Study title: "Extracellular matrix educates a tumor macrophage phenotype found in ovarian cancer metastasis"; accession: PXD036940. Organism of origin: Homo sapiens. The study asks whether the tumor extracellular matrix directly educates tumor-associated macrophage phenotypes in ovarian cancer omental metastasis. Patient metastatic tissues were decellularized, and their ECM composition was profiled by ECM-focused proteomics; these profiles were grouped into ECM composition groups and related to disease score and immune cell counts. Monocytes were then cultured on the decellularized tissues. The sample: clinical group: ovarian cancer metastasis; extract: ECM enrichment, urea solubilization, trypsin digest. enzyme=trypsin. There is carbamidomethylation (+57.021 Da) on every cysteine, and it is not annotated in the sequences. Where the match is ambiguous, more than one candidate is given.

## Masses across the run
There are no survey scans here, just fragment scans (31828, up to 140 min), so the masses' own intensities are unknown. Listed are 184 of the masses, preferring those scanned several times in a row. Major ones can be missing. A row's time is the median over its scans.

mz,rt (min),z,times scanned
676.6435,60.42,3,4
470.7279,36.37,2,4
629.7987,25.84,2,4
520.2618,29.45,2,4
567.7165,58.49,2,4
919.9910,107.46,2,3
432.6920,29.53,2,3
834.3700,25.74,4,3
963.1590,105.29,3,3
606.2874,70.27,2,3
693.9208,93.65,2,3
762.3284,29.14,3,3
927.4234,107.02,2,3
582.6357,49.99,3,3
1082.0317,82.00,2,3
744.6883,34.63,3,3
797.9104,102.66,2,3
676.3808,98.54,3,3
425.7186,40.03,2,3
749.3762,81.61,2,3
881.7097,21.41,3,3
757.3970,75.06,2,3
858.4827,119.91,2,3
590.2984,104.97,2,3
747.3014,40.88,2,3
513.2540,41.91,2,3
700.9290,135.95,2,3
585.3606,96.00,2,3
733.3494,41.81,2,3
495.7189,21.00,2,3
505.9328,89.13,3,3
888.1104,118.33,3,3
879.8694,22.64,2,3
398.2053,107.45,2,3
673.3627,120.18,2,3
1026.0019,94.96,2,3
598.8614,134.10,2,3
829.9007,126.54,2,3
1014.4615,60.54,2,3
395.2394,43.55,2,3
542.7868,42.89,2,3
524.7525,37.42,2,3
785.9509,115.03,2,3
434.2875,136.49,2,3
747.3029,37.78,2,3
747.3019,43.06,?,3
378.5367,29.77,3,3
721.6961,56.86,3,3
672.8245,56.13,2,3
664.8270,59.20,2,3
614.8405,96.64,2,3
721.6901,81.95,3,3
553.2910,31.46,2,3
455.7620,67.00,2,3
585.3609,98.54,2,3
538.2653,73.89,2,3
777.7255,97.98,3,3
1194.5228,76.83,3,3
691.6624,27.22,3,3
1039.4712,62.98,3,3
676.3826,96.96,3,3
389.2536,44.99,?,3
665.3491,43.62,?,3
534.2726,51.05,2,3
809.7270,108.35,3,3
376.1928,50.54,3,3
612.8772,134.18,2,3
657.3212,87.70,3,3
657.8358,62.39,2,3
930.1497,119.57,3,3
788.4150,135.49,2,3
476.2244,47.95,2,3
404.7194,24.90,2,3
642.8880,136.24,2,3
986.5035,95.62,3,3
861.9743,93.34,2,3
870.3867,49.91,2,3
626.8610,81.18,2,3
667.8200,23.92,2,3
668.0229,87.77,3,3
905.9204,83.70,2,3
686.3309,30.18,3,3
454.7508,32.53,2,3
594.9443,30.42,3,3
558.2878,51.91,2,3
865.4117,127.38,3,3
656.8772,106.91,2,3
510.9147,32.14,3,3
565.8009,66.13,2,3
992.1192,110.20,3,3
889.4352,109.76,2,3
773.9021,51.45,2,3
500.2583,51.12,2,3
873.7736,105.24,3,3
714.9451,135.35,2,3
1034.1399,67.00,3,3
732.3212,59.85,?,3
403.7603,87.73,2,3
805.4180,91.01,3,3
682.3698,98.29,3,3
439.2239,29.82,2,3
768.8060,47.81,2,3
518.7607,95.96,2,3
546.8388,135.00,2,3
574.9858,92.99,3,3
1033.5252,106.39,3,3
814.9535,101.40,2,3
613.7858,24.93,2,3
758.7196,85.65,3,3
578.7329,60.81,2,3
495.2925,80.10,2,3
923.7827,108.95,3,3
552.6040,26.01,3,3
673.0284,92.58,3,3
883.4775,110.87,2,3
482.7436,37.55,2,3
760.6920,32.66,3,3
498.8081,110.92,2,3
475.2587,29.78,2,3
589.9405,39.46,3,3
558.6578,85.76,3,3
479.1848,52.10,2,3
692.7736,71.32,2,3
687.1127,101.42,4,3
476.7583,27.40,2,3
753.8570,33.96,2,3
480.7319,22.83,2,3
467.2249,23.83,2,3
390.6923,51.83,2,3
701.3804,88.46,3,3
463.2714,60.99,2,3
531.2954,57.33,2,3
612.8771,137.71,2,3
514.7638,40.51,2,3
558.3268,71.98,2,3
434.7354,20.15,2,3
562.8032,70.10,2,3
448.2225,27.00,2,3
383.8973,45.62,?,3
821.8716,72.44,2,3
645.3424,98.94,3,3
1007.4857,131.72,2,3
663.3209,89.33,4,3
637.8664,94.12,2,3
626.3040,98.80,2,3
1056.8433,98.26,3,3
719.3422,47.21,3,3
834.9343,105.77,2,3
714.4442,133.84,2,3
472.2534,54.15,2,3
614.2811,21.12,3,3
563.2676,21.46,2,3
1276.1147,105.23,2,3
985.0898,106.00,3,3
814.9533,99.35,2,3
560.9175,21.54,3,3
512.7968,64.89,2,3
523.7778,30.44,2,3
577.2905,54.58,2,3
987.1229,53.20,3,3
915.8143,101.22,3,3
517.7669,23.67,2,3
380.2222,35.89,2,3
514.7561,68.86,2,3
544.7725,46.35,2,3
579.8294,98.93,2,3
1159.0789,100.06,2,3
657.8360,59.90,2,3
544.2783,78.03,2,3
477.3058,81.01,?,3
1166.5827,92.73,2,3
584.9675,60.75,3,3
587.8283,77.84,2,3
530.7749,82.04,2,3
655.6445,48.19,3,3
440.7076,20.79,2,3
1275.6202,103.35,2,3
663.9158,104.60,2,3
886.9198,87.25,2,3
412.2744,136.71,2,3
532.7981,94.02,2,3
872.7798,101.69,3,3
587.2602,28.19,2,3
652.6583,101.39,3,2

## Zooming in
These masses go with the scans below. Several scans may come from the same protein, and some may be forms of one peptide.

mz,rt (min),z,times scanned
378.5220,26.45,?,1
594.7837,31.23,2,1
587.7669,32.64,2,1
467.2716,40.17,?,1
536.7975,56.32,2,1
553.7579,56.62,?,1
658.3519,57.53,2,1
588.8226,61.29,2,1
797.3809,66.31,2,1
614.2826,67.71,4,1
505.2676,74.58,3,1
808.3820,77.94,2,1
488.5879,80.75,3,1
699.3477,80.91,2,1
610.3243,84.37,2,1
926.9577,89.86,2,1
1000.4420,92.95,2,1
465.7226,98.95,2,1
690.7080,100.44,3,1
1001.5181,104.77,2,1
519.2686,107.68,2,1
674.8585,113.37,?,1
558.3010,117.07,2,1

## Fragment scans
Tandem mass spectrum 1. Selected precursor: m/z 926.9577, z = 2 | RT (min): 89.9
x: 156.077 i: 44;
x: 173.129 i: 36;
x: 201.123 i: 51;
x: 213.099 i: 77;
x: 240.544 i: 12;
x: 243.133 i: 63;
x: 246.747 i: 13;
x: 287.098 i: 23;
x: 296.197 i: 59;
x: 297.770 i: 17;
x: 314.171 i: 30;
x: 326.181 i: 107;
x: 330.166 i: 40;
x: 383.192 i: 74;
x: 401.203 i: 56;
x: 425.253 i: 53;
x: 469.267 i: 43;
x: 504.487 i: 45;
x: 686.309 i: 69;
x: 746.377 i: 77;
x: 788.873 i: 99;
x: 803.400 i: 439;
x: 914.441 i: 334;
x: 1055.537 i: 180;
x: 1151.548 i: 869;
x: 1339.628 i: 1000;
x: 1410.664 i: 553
Ion assignments:
156.077 y1 +H
213.099 y2 +G
326.181 y3 +L
425.253 y4 +V
746.377 y7 +SSF
803.400 y8 +G
1151.548 y11 +GYQ
1339.628 y13 +ST
1410.664 y14 +A
201.123 b2 +LS
914.441 y9-NH3
296.197 b3-H2O
173.129 a2
243.133 internal-LE
314.171 internal-LEA
330.166 internal-SLE
401.203 internal-SLEA
Proposed peptides:
- LSLEASTGYQGSSFVLGH [0.99]
Source protein: Protein-glutamine gamma-glutamyltransferase 2 (TGM2, P21980)

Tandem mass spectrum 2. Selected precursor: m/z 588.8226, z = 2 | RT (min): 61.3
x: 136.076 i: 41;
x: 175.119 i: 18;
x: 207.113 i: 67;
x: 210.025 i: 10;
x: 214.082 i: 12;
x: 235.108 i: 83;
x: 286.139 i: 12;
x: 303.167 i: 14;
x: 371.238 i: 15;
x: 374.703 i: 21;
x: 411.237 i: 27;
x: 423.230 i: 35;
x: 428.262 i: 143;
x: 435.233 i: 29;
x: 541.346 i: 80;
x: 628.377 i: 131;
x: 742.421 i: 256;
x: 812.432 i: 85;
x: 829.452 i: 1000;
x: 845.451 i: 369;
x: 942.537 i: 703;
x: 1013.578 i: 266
Ion assignments:
175.119 y1 +R
371.238 y3 +PV
428.262 y4 +G
541.346 y5 +I
628.377 y6 +S
742.421 y7 +N
829.452 y8 +S
942.537 y9 +L
1013.578 y10 +A
235.108 b2 +YA
411.237 y4-NH3
812.432 y8-NH3
207.113 a2
136.076 imm Y
Proposed peptides:
- YALSNSIGPVR [0.99]
Source protein: Nidogen-1 (NID1, P14543)

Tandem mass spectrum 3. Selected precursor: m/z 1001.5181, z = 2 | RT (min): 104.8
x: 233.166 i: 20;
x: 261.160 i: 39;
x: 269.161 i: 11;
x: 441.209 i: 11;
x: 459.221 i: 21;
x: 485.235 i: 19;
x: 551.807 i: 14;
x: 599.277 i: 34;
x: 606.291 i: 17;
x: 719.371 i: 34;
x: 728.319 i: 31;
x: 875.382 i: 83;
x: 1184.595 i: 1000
Ion assignments:
269.161 y2 +LH
485.235 y4 +TD
599.277 y5 +N
728.319 y6 +E
875.382 y7 +F
1184.595 y10 +PIV
261.160 b2 +IF
719.371 b7
233.166 a2
Proposed peptides:
- IFVGSSQVPIVFENTDLH [0.90]
Source protein: Nidogen-1 (NID1, P14543)

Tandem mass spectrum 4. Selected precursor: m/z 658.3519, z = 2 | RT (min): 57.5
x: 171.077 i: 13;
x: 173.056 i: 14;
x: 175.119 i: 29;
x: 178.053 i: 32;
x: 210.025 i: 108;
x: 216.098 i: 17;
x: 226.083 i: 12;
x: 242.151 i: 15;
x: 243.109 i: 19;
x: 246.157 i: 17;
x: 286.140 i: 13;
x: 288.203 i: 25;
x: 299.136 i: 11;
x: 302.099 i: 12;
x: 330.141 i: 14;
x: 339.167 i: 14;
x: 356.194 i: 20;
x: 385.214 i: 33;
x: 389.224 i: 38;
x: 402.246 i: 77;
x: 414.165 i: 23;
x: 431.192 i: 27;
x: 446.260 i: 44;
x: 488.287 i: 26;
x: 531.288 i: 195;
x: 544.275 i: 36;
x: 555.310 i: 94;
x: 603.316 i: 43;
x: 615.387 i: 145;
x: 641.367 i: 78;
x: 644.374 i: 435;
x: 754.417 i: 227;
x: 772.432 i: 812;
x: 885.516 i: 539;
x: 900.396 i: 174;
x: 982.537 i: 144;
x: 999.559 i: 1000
Ion assignments:
175.119 y1 +R
288.203 y2 +L
402.246 y3 +N
531.288 y4 +E
644.374 y5 +L
772.432 y6 +Q
885.516 y7 +L
999.559 y8 +N
431.192 b4
544.275 b5 +L
754.417 y6-H2O
982.537 y8-NH3
555.310 y9-H2O++
171.077 b2-H2O
299.136 b3-H2O
414.165 b4-NH3
216.098 internal-SQ
242.151 internal-LQ
243.109 internal-QN
330.141 internal-SQN
356.194 internal-QNL
Proposed peptides:
- TSQNLQLENLR [0.99]
Source protein: HLA class II histocompatibility antigen gamma chain (CD74, P04233)

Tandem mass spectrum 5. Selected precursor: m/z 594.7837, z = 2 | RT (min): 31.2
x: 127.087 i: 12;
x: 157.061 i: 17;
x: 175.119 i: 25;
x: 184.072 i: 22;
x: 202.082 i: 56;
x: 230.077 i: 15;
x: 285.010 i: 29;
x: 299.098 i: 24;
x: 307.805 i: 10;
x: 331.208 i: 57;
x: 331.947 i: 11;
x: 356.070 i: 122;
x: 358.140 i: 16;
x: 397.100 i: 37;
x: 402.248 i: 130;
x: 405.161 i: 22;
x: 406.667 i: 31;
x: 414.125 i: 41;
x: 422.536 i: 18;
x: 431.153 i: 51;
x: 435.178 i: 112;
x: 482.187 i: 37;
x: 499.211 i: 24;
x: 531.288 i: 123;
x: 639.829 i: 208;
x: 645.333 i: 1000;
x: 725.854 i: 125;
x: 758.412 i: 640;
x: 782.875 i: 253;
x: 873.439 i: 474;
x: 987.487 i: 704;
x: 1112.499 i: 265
Ion assignments:
175.119 y1 +R
331.208 y3 +GV
402.248 y4 +A
531.288 y5 +E
645.333 y6 +N
758.412 y7 +I
873.439 y8 +D
987.487 y9 +N
202.082 b2 +SN
431.153 b4 +ND
184.072 b2-H2O
299.098 b3-NH3
414.125 b4-NH3
230.077 internal-ND
Proposed peptides:
- SNNDINEAGVR [0.99]
Source protein: Ribonuclease inhibitor (RNH1, P13489)

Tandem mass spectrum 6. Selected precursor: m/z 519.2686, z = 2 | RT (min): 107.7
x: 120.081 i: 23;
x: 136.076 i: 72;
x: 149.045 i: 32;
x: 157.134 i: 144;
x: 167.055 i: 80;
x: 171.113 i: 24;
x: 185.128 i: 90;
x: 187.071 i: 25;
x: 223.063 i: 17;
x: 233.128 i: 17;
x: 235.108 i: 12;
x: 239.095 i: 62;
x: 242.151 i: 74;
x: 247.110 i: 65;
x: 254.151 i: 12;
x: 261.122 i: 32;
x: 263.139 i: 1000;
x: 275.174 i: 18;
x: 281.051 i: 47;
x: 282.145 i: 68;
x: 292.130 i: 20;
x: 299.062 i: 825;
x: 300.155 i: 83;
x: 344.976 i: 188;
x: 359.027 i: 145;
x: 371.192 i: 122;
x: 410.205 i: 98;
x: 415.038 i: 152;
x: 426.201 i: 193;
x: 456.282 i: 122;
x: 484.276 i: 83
Ion assignments:
263.139 y2 +PF
426.201 y3 +Y
185.128 b2 +AL
371.192 b4 +EG
484.276 b5 +L
157.134 a2
456.282 a5
171.113 internal-GL
187.071 internal-EG
233.128 internal-YP-CO
242.151 internal-LQ
261.122 internal-YP
282.145 internal-LEG-H2O
292.130 internal-QY
300.155 internal-LEG
120.081 imm F
136.076 imm Y
Proposed peptides:
- ALEGLQYPF [0.98]
Source protein: Nidogen-1 (NID1, P14543)

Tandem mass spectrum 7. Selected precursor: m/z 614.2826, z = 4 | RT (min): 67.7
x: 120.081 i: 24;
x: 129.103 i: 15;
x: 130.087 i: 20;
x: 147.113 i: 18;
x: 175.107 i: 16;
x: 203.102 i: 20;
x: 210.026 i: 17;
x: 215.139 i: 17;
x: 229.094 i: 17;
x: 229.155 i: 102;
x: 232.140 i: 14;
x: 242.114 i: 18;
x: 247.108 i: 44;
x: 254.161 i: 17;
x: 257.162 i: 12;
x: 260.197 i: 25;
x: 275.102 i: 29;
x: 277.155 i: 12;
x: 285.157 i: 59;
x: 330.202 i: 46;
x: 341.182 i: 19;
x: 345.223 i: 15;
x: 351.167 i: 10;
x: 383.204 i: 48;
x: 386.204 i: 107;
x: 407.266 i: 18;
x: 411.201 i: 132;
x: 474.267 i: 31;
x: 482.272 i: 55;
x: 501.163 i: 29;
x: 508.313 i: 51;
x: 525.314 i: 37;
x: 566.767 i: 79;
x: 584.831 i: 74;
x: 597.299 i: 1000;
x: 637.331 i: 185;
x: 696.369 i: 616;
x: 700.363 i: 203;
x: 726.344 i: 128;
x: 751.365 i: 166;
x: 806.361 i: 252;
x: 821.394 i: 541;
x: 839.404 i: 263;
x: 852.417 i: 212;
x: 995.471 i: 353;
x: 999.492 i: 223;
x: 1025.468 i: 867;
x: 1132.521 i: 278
Ion assignments:
147.113 y1 +K
260.197 y2 +L
407.266 y3 +F
508.313 y4 +T
995.471 y8
1132.521 y9 +H
566.767 y9++
726.344 y12++ +TAF
806.361 y13++ +C
254.161 b2 +RP
383.204 b3 +E
482.272 b4 +V
597.299 b5 +D
696.369 b6 +V
129.103 y1-H2O
130.087 y1-NH3
120.081 imm F
Proposed peptides:
- RPEVDVM[Oxidation]CTAFHDNEETFLK [0.99]
Source protein: Albumin (ALB, P02768)

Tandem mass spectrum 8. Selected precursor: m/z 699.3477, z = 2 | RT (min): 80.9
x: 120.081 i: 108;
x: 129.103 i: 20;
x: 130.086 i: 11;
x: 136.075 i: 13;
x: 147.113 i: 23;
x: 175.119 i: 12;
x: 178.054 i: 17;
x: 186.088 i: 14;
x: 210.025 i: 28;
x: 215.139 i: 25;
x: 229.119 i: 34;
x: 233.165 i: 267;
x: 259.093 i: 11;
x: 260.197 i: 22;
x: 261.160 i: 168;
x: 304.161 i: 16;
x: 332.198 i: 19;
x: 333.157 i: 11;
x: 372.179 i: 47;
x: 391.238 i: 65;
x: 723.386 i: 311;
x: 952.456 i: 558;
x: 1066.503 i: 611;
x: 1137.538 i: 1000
Ion assignments:
147.113 y1 +K
260.197 y2 +I
391.238 y3 +M
723.386 y6 +GFQ
952.456 y9 +GGD
1066.503 y10 +N
1137.538 y11 +A
261.160 b2 +FL
332.198 b3 +A
129.103 y1-H2O
130.086 y1-NH3
233.165 a2
186.088 internal-AN
333.157 internal-GFQ
120.081 imm F
Proposed peptides:
- FLANGGDGFQMIK [0.99]
Source protein: 5'-nucleotidase (NT5E, P21589)

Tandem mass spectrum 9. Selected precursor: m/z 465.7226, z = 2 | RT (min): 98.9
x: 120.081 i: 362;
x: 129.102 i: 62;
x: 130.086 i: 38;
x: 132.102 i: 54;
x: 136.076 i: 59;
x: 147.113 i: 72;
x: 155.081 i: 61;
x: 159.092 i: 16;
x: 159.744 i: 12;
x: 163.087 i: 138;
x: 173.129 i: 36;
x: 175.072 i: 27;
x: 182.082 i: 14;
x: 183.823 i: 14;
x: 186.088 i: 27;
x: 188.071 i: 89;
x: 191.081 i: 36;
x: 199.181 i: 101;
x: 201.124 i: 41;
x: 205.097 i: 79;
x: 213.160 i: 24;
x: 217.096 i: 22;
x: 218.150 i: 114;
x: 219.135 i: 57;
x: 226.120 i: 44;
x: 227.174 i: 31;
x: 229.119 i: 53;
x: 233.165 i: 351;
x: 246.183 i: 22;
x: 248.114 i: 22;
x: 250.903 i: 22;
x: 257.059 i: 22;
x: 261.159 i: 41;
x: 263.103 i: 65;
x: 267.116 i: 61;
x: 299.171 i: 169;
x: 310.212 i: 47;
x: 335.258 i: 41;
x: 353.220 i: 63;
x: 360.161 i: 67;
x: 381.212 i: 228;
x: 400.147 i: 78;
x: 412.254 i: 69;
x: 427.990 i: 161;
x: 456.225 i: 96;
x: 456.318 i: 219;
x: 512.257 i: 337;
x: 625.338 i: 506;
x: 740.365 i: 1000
Ion assignments: none made
Proposed peptides: none found

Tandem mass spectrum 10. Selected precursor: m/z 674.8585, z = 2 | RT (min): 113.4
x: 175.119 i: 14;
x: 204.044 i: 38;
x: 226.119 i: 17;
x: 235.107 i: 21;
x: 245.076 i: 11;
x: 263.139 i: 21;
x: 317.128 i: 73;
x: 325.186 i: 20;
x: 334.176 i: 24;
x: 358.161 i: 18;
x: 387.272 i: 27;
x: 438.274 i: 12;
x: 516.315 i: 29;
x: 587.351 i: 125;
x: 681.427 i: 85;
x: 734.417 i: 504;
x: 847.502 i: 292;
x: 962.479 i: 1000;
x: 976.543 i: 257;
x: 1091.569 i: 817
Ion assignments:
175.119 y1 +R
387.272 y3 +IV
516.315 y4 +E
587.351 y5 +A
734.417 y6 +F
847.502 y7 +L
976.543 y8 +E
1091.569 y9 +D
245.076 internal-DE
358.161 internal-DEL
Proposed peptides:
- ASVDELFAEIVR [0.99]
Source protein: Ras-related protein Rap-2b (RAP2B, P61225)

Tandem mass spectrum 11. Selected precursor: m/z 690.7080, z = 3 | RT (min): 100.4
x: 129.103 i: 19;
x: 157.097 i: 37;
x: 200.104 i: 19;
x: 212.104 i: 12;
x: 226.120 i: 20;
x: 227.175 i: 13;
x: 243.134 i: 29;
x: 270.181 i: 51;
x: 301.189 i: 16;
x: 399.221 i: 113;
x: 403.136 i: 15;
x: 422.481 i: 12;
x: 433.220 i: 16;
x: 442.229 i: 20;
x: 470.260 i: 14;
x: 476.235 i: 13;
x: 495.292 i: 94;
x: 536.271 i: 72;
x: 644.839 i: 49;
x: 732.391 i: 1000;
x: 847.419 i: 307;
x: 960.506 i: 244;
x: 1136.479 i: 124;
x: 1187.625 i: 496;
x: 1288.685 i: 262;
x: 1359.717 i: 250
Ion assignments:
536.271 y4
732.391 y6 +PV
847.419 y7 +D
960.506 y8 +I
1187.625 y11 +GGI
1288.685 y12 +T
644.839 y12++
1359.717 y13 +A
157.097 b1 +[Carbamyl]-L
270.181 b2 +L
399.221 b3 +E
470.260 b4 +A
129.103 a1
200.104 internal-AQ
227.175 internal-II
243.134 internal-LE
442.229 internal-LEAQ
Proposed peptides:
- [Carbamyl]-LLEAQIATGGIIDPVHSHR [0.85]
Source protein: Plectin (PLEC, Q15149) (or a close relative)

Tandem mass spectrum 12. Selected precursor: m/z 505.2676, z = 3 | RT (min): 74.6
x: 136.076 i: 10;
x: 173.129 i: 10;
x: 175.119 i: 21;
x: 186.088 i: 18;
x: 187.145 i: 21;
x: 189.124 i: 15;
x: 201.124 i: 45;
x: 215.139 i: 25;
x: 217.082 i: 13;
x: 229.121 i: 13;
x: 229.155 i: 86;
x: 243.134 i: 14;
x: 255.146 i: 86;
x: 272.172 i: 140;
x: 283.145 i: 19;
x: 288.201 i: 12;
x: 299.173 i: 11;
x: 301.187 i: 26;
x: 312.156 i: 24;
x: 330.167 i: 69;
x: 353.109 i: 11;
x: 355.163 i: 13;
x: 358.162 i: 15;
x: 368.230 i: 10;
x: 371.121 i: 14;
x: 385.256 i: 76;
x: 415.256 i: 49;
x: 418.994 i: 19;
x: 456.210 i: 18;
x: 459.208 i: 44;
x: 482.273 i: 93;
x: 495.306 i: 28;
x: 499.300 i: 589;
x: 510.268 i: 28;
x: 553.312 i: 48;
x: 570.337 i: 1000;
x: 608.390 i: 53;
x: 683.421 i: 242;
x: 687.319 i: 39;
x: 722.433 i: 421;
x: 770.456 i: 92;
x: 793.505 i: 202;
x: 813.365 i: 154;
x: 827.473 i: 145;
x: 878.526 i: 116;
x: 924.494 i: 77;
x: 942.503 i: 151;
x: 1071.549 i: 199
Ion assignments:
175.119 y1 +R
272.172 y2 +P
385.256 y3 +I
499.300 y4 +N
570.337 y5 +A
683.421 y6 +L
770.456 y7 +S
827.473 y8 +G
942.503 y9 +N[Deamidated]
1071.549 y10 +E
215.139 b2 +IT
330.167 b3 +D
687.319 b6 +IEN[Deamidated]
255.146 y2-NH3
368.230 y3-NH3
482.273 y4-NH3
553.312 y5-NH3
924.494 y9-H2O
312.156 b3-H2O
813.365 b8-H2O
187.145 a2
173.129 internal-SL-CO
186.088 internal-AN
201.124 internal-SL
217.082 internal-TD
229.121 internal-DI
243.134 internal-IE
299.173 internal-LAN
358.162 internal-DIE
459.208 internal-TDIE
Proposed peptides:
- ITDIEN[Deamidated]GSLANIPR [0.99]
Source protein: Asporin (ASPN, Q9BXN1)

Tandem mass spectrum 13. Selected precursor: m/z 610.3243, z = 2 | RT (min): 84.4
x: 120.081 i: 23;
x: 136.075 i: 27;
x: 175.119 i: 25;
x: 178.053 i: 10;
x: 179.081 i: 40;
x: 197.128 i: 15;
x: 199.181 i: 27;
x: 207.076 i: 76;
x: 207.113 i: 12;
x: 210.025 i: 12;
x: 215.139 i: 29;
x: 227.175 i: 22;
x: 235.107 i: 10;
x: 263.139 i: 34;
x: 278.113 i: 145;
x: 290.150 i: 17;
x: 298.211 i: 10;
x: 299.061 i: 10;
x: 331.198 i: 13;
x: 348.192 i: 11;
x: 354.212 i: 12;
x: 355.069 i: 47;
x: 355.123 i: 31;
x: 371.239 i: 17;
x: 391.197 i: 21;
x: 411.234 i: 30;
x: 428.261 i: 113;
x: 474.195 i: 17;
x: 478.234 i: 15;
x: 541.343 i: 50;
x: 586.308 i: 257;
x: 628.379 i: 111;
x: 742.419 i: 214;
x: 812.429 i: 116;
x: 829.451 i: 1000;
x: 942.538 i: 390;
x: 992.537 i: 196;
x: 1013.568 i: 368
Compared with scan 2, the neutral mass is about 43.00 Da heavier. Recurring here: scan 2's y3, y4, y5, y6, y7, y8, y9 and y10. Moved by the same mass: scan 2's b2 to 278.113.
Ion assignments:
175.119 y1 +R
371.239 y3 +PV
428.261 y4 +G
541.343 y5 +I
628.379 y6 +S
742.419 y7 +N
829.451 y8 +S
942.538 y9 +L
1013.568 y10 +A
207.076 b1 +[Carbamyl]-Y
278.113 b2 +A
391.197 b3 +L
354.212 y3-NH3
411.234 y4-NH3
812.429 y8-NH3
179.081 a1
197.128 internal-PV
136.075 imm Y
Proposed peptides:
- [Carbamyl]-YALSNSIGPVR [0.85]
Source protein: Nidogen-1 (NID1, P14543)

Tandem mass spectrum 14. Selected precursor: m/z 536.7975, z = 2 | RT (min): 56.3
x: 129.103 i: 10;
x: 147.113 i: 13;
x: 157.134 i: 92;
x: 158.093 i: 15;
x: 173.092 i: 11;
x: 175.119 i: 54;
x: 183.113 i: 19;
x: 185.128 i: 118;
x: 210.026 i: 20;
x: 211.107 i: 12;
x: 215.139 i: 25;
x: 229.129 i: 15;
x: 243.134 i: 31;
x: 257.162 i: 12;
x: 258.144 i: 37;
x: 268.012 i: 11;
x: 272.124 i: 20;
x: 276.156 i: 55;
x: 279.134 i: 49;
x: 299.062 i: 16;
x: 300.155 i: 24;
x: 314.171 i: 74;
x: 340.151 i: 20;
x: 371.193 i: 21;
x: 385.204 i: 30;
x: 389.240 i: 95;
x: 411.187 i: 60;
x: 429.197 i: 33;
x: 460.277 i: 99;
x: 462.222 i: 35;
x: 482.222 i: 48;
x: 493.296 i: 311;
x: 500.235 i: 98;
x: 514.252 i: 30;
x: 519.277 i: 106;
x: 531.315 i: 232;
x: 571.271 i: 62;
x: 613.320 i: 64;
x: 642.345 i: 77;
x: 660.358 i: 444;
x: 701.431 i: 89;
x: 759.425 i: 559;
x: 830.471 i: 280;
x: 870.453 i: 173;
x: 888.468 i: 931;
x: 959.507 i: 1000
Ion assignments:
147.113 y1 +K
276.156 y2 +E
389.240 y3 +L
460.277 y4 +A
531.315 y5 +A
660.358 y6 +E
759.425 y7 +V
888.468 y8 +E
959.507 y9 +A
185.128 b2 +LA
314.171 b3 +E
613.320 b6 +VEA
129.103 y1-H2O
258.144 y2-H2O
642.345 y6-H2O
870.453 y8-H2O
157.134 a2
215.139 internal-LE-CO
243.134 internal-LE
272.124 internal-EAA
300.155 internal-AEV
371.193 internal-VEAA
429.197 internal-AEVE
Proposed peptides:
- LAEVEAALEK [0.99]
Source protein: Plectin (PLEC, Q15149)

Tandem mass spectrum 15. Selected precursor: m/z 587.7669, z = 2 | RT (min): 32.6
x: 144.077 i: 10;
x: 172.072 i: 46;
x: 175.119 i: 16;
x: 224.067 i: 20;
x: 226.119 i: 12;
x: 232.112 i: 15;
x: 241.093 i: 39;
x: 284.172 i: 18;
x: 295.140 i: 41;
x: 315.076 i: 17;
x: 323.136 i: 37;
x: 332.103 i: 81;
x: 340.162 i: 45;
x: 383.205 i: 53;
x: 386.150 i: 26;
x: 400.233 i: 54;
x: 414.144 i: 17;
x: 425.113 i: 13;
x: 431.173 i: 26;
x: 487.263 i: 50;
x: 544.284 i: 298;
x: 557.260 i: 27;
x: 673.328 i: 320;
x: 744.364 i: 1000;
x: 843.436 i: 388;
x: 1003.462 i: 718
Ion assignments:
175.119 y1 +R
400.233 y3 +PQ
487.263 y4 +S
544.284 y5 +G
673.328 y6 +E
744.364 y7 +A
843.436 y8 +V
1003.462 y9 +C
172.072 b1 +[Carbamyl]-Q
332.103 b2 +C
431.173 b3 +V
383.205 y3-NH3
315.076 b2-NH3
414.144 b3-NH3
144.077 a1
226.119 internal-PQ
Proposed peptides:
- [Carbamyl]-QCVAEGSPQR [0.75]
Source protein: Nidogen-1 (NID1, P14543), if the peptide is right

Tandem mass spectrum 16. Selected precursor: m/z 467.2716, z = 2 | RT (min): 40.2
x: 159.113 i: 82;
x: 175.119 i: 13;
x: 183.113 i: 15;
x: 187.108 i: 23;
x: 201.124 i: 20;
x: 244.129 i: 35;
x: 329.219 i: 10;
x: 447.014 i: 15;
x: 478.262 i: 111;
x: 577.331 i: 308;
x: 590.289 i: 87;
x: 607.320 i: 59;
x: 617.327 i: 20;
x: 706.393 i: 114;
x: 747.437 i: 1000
Ion assignments:
175.119 y1 +R
478.262 y4 +TTT
577.331 y5 +V
747.437 y7 +GI
187.108 b2 +SV
244.129 b3 +G
159.113 a2
183.113 internal-VT-H2O
201.124 internal-VT
Proposed peptides:
- SVGIVTTTR [0.99]
Source protein: Alkaline phosphatase, tissue-nonspecific isozyme (ALPL, P05186)

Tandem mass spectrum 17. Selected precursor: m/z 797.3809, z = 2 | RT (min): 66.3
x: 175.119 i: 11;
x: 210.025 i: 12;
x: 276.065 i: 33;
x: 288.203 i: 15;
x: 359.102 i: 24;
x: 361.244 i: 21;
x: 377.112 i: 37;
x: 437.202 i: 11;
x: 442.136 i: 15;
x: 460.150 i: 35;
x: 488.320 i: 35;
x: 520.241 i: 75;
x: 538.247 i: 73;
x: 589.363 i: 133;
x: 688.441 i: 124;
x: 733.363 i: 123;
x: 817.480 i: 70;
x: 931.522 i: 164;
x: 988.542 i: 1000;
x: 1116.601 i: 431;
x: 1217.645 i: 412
Ion assignments:
175.119 y1 +R
288.203 y2 +L
488.320 y4 +SI
589.363 y5 +T
688.441 y6 +V
817.480 y7 +E
931.522 y8 +N
988.542 y9 +G
1116.601 y10 +Q
1217.645 y11 +T
276.065 b2 +CN[Deamidated]
377.112 b3 +T
359.102 b3-H2O
460.150 b4-H2O
Proposed peptides:
- CN[Deamidated]TTQGNEVTSILR [0.90]
Source protein: Alkaline phosphatase, tissue-nonspecific isozyme (ALPL, P05186)

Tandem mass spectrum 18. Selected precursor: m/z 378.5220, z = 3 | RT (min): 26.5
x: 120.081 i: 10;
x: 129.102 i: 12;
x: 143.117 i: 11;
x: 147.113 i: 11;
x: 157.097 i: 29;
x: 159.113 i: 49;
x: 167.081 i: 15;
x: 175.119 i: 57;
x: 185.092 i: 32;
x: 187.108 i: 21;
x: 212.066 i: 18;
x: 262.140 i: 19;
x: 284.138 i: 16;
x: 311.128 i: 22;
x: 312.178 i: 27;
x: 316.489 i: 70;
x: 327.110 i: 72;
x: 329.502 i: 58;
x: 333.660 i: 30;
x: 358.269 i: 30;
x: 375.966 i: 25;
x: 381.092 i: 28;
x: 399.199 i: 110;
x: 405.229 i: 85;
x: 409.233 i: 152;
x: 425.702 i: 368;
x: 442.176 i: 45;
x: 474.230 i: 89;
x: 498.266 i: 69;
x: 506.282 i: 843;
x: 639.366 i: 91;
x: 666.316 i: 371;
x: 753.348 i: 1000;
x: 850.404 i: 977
Ion assignments:
175.119 y1 +R
312.178 y2 +H
409.233 y3 +P
506.282 y4 +P
666.316 y5 +C
333.660 y5++
753.348 y6 +S
850.404 y7 +P
425.702 y7++
284.138 y7+++
474.230 y8++ +P
316.489 y8+++
187.108 b2 +VS
159.113 a2
157.097 internal-SP-CO
167.081 internal-SP-H2O
185.092 internal-SP
442.176 internal-PPSC
Proposed peptides:
- VSPPSCPPHR [0.99]
Source protein: von Willebrand factor (VWF, P04275)

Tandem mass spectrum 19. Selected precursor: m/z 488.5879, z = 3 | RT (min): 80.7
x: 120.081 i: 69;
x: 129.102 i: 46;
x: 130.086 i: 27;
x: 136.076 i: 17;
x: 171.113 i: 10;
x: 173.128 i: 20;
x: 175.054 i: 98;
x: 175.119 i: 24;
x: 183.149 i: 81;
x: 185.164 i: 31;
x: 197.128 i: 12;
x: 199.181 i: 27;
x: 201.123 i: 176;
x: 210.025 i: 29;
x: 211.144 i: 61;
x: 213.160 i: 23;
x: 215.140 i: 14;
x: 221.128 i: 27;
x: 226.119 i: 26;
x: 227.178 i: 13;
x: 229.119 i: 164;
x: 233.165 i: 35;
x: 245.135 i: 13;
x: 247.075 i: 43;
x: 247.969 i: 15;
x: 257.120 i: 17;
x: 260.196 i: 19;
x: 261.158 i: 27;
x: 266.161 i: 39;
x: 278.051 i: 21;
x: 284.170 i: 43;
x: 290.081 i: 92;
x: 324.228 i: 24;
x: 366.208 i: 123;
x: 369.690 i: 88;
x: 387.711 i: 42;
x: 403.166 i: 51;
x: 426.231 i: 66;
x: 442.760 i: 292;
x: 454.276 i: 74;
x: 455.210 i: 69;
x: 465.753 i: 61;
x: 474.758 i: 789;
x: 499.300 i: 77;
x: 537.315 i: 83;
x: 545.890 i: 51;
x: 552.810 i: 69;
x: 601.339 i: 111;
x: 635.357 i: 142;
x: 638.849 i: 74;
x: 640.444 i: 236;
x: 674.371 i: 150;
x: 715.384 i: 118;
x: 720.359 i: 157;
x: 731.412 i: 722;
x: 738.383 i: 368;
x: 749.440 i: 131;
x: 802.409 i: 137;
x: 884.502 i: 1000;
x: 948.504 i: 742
Ion assignments:
284.170 y2 +HK
454.276 y4 +GL
369.690 y6++ +HM[Oxidation]
426.231 y7++ +L
948.504 y8 +P
474.758 y8++
175.054 b1 +[Carbamyl]-M
290.081 b2 +D
403.166 b3 +L
129.102 y1-H2O
130.086 y1-NH3
266.161 y2-H2O
537.315 y5-CH4SO
674.371 y6-CH4SO
442.760 y8-CH4SO++
324.228 internal-LLP
455.210 internal-LHM[Oxidation]G
Proposed peptides:
- [Carbamyl]-MDLLPLHM[Oxidation]GLHK [0.85]
Source protein: Protein-glutamine gamma-glutamyltransferase 2 (TGM2, P21980)

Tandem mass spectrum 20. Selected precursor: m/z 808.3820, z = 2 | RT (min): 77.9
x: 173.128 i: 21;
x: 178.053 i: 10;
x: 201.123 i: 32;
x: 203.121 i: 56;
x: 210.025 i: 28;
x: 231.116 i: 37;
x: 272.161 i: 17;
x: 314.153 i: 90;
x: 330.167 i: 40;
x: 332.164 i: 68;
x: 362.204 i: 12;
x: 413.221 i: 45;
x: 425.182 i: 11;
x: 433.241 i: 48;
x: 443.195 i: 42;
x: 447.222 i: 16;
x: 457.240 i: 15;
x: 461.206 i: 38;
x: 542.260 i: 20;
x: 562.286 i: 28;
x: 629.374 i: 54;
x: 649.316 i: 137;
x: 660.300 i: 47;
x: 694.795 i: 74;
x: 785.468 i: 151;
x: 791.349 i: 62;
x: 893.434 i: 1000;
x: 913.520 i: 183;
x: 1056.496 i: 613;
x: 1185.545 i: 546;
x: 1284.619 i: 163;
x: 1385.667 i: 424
Ion assignments:
362.204 y3 +QSK
433.241 y4 +A
562.286 y5 +E
649.316 y6 +S
893.434 y8 +PF
447.222 y8++
1056.496 y9 +Y
1185.545 y10 +E
1284.619 y11 +V
1385.667 y12 +T
231.116 b2 +MV
332.164 b3 +T
314.153 b3-H2O
413.221 b4-H2O
542.260 b5-H2O
203.121 a2
173.128 internal-VT-CO
201.123 internal-VT
330.167 internal-TVE
461.206 internal-PFSE
660.300 internal-PFSEAQ
Proposed peptides:
- MVTVEYPFSEAQSK [0.90]
Source protein: von Willebrand factor (VWF, P04275)

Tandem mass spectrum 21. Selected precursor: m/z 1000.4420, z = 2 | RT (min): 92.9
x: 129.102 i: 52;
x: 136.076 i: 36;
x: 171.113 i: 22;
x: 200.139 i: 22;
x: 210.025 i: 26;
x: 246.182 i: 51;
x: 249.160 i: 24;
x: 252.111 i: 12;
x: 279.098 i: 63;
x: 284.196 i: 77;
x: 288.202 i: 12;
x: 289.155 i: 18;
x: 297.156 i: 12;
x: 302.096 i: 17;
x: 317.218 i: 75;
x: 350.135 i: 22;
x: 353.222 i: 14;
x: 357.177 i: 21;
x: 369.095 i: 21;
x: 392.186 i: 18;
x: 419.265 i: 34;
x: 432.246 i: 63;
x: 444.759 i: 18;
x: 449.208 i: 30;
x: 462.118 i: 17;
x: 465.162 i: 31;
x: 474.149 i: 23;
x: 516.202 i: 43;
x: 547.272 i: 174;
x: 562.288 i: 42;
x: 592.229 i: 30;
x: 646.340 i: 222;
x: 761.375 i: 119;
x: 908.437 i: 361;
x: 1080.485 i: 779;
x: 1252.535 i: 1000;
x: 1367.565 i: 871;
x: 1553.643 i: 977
Ion assignments:
246.182 y2 +KV
317.218 y3 +A
432.246 y4 +D
547.272 y5 +D
646.340 y6 +V
761.375 y7 +D
908.437 y8 +F
1080.485 y10 +GD
1252.535 y12 +GD
1367.565 y13 +D
171.113 b2 +LG
284.196 b3 +I
562.288 b5 +YD
200.139 internal-AK
279.098 internal-YD
302.096 internal-DAD
350.135 internal-YDA
465.162 internal-YDAD
136.076 imm Y
Proposed peptides:
- LGIYDADGDGDFDVDDAKV [0.99]
Source protein: Aspartyl/asparaginyl beta-hydroxylase (ASPH, Q12797)

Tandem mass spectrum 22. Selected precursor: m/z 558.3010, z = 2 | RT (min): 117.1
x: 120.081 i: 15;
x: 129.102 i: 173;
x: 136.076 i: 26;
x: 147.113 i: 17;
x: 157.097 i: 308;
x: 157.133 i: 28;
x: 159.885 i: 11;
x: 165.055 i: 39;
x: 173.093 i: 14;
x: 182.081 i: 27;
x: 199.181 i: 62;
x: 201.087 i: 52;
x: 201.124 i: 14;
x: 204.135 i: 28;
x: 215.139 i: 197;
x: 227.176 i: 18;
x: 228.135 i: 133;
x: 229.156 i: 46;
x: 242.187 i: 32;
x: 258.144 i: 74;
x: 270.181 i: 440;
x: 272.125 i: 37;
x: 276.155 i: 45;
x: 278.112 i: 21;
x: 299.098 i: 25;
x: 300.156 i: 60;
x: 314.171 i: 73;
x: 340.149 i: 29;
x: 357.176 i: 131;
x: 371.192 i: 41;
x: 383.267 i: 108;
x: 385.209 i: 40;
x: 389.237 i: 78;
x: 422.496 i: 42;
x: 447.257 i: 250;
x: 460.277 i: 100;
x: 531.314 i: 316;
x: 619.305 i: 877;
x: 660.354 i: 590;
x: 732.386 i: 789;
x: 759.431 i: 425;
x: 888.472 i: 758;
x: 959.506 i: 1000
Compared with scan 14, the neutral mass is about 43.01 Da heavier. Recurring here: scan 14's y2, y3, y4, y5, y6, y7, y8 and y9. Moved by the same mass: scan 14's b2 to 228.135, b3 to 357.176.
Ion assignments:
147.113 y1 +K
276.155 y2 +E
389.237 y3 +L
460.277 y4 +A
531.314 y5 +A
660.354 y6 +E
759.431 y7 +V
888.472 y8 +E
959.506 y9 +A
157.097 b1 +[Carbamyl]-L
228.135 b2 +A
357.176 b3 +E
258.144 y2-H2O
129.102 a1
173.093 internal-AE-CO
201.087 internal-AE
272.125 internal-EAA
300.156 internal-AEV
314.171 internal-ALE
371.192 internal-VEAA
385.209 internal-EAAL
Proposed peptides:
- [Carbamyl]-LAEVEAALEK [0.85]
Source protein: Plectin (PLEC, Q15149)

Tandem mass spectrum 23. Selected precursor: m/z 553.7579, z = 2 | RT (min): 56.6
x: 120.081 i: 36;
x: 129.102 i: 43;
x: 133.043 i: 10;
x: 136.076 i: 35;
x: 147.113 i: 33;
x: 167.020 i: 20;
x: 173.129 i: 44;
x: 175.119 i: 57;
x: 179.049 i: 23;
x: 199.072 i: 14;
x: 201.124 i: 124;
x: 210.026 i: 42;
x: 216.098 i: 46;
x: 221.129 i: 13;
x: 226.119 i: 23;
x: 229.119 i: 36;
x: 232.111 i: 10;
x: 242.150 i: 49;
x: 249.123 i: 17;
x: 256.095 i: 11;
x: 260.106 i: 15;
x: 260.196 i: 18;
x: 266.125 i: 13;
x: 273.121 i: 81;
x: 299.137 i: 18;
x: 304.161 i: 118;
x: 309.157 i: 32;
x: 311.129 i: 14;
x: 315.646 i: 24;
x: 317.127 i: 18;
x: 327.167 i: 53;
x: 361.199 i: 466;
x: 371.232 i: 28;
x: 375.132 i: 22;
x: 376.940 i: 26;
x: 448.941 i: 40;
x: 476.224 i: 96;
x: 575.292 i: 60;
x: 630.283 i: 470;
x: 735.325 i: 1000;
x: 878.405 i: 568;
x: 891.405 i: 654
Ion assignments:
175.119 y1 +R
361.199 y2 +W
476.224 y3 +D
575.292 y4 +V
735.325 y5 +C
891.405 y7 +GV
216.098 b2 +TN
273.121 b3 +G
199.072 b2-NH3
256.095 b3-NH3
232.111 internal-VC-CO
260.106 internal-VC
317.127 internal-GVC
375.132 internal-CVD
133.043 imm C(cam)
Proposed peptides:
- TNGVCVDWR [0.99]
Source protein: von Willebrand factor (VWF, P04275)

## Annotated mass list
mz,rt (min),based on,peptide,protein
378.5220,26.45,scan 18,VSPPSCPPHR,VWF
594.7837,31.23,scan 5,SNNDINEAGVR,RNH1
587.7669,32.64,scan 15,[Carbamyl]-QCVAEGSPQR (uncertain),"NID1, if the peptide is right"
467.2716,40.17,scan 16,SVGIVTTTR,ALPL
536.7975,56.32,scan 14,LAEVEAALEK,PLEC
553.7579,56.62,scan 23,TNGVCVDWR,VWF
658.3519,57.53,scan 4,TSQNLQLENLR,CD74
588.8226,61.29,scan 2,YALSNSIGPVR,NID1
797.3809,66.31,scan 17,CN[Deamidated]TTQGNEVTSILR,ALPL
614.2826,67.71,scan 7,RPEVDVM[Oxidation]CTAFHDNEETFLK,ALB
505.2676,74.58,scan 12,ITDIEN[Deamidated]GSLANIPR,ASPN
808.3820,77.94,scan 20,MVTVEYPFSEAQSK,VWF
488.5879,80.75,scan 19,[Carbamyl]-MDLLPLHM[Oxidation]GLHK,TGM2
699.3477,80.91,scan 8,FLANGGDGFQMIK,NT5E
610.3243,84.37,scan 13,[Carbamyl]-YALSNSIGPVR,NID1
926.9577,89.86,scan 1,LSLEASTGYQGSSFVLGH,TGM2
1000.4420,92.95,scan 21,LGIYDADGDGDFDVDDAKV,ASPH
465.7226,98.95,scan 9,unknown,-
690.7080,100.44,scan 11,[Carbamyl]-LLEAQIATGGIIDPVHSHR,PLEC (or a close relative)
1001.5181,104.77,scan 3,IFVGSSQVPIVFENTDLH,NID1
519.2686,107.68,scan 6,ALEGLQYPF,NID1
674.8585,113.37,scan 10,ASVDELFAEIVR,RAP2B
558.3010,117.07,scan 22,[Carbamyl]-LAEVEAALEK,PLEC

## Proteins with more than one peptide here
- Scans 1 and 19: 2 peptides of Protein-glutamine gamma-glutamyltransferase 2 (TGM2, P21980). These scans cover residues 117-134 and 652-663 of its 687 residues.
- Scans 2, 3, 6 and 13: 3 peptides of Nidogen-1 (NID1, P14543). These scans cover residues 442-459, 651-661 and 1146-1154 of its 1247 residues. Scan 15 may belong here too.
- Scans 11, 14 and 22: 2 peptides of Plectin (PLEC, Q15149). These scans cover residues 1499-1508 and 3601-3619 of its 4684 residues. 1 of the peptides could also come from a close relative.
- Scans 16 and 17: 2 peptides of Alkaline phosphatase, tissue-nonspecific isozyme (ALPL, P05186). These scans cover residues 139-152 and 160-168 of its 524 residues.
- Scans 18, 20 and 23: 3 peptides of von Willebrand factor (VWF, P04275). These scans cover residues 1545-1558, 2186-2194 and 2370-2379 of its 2813 residues.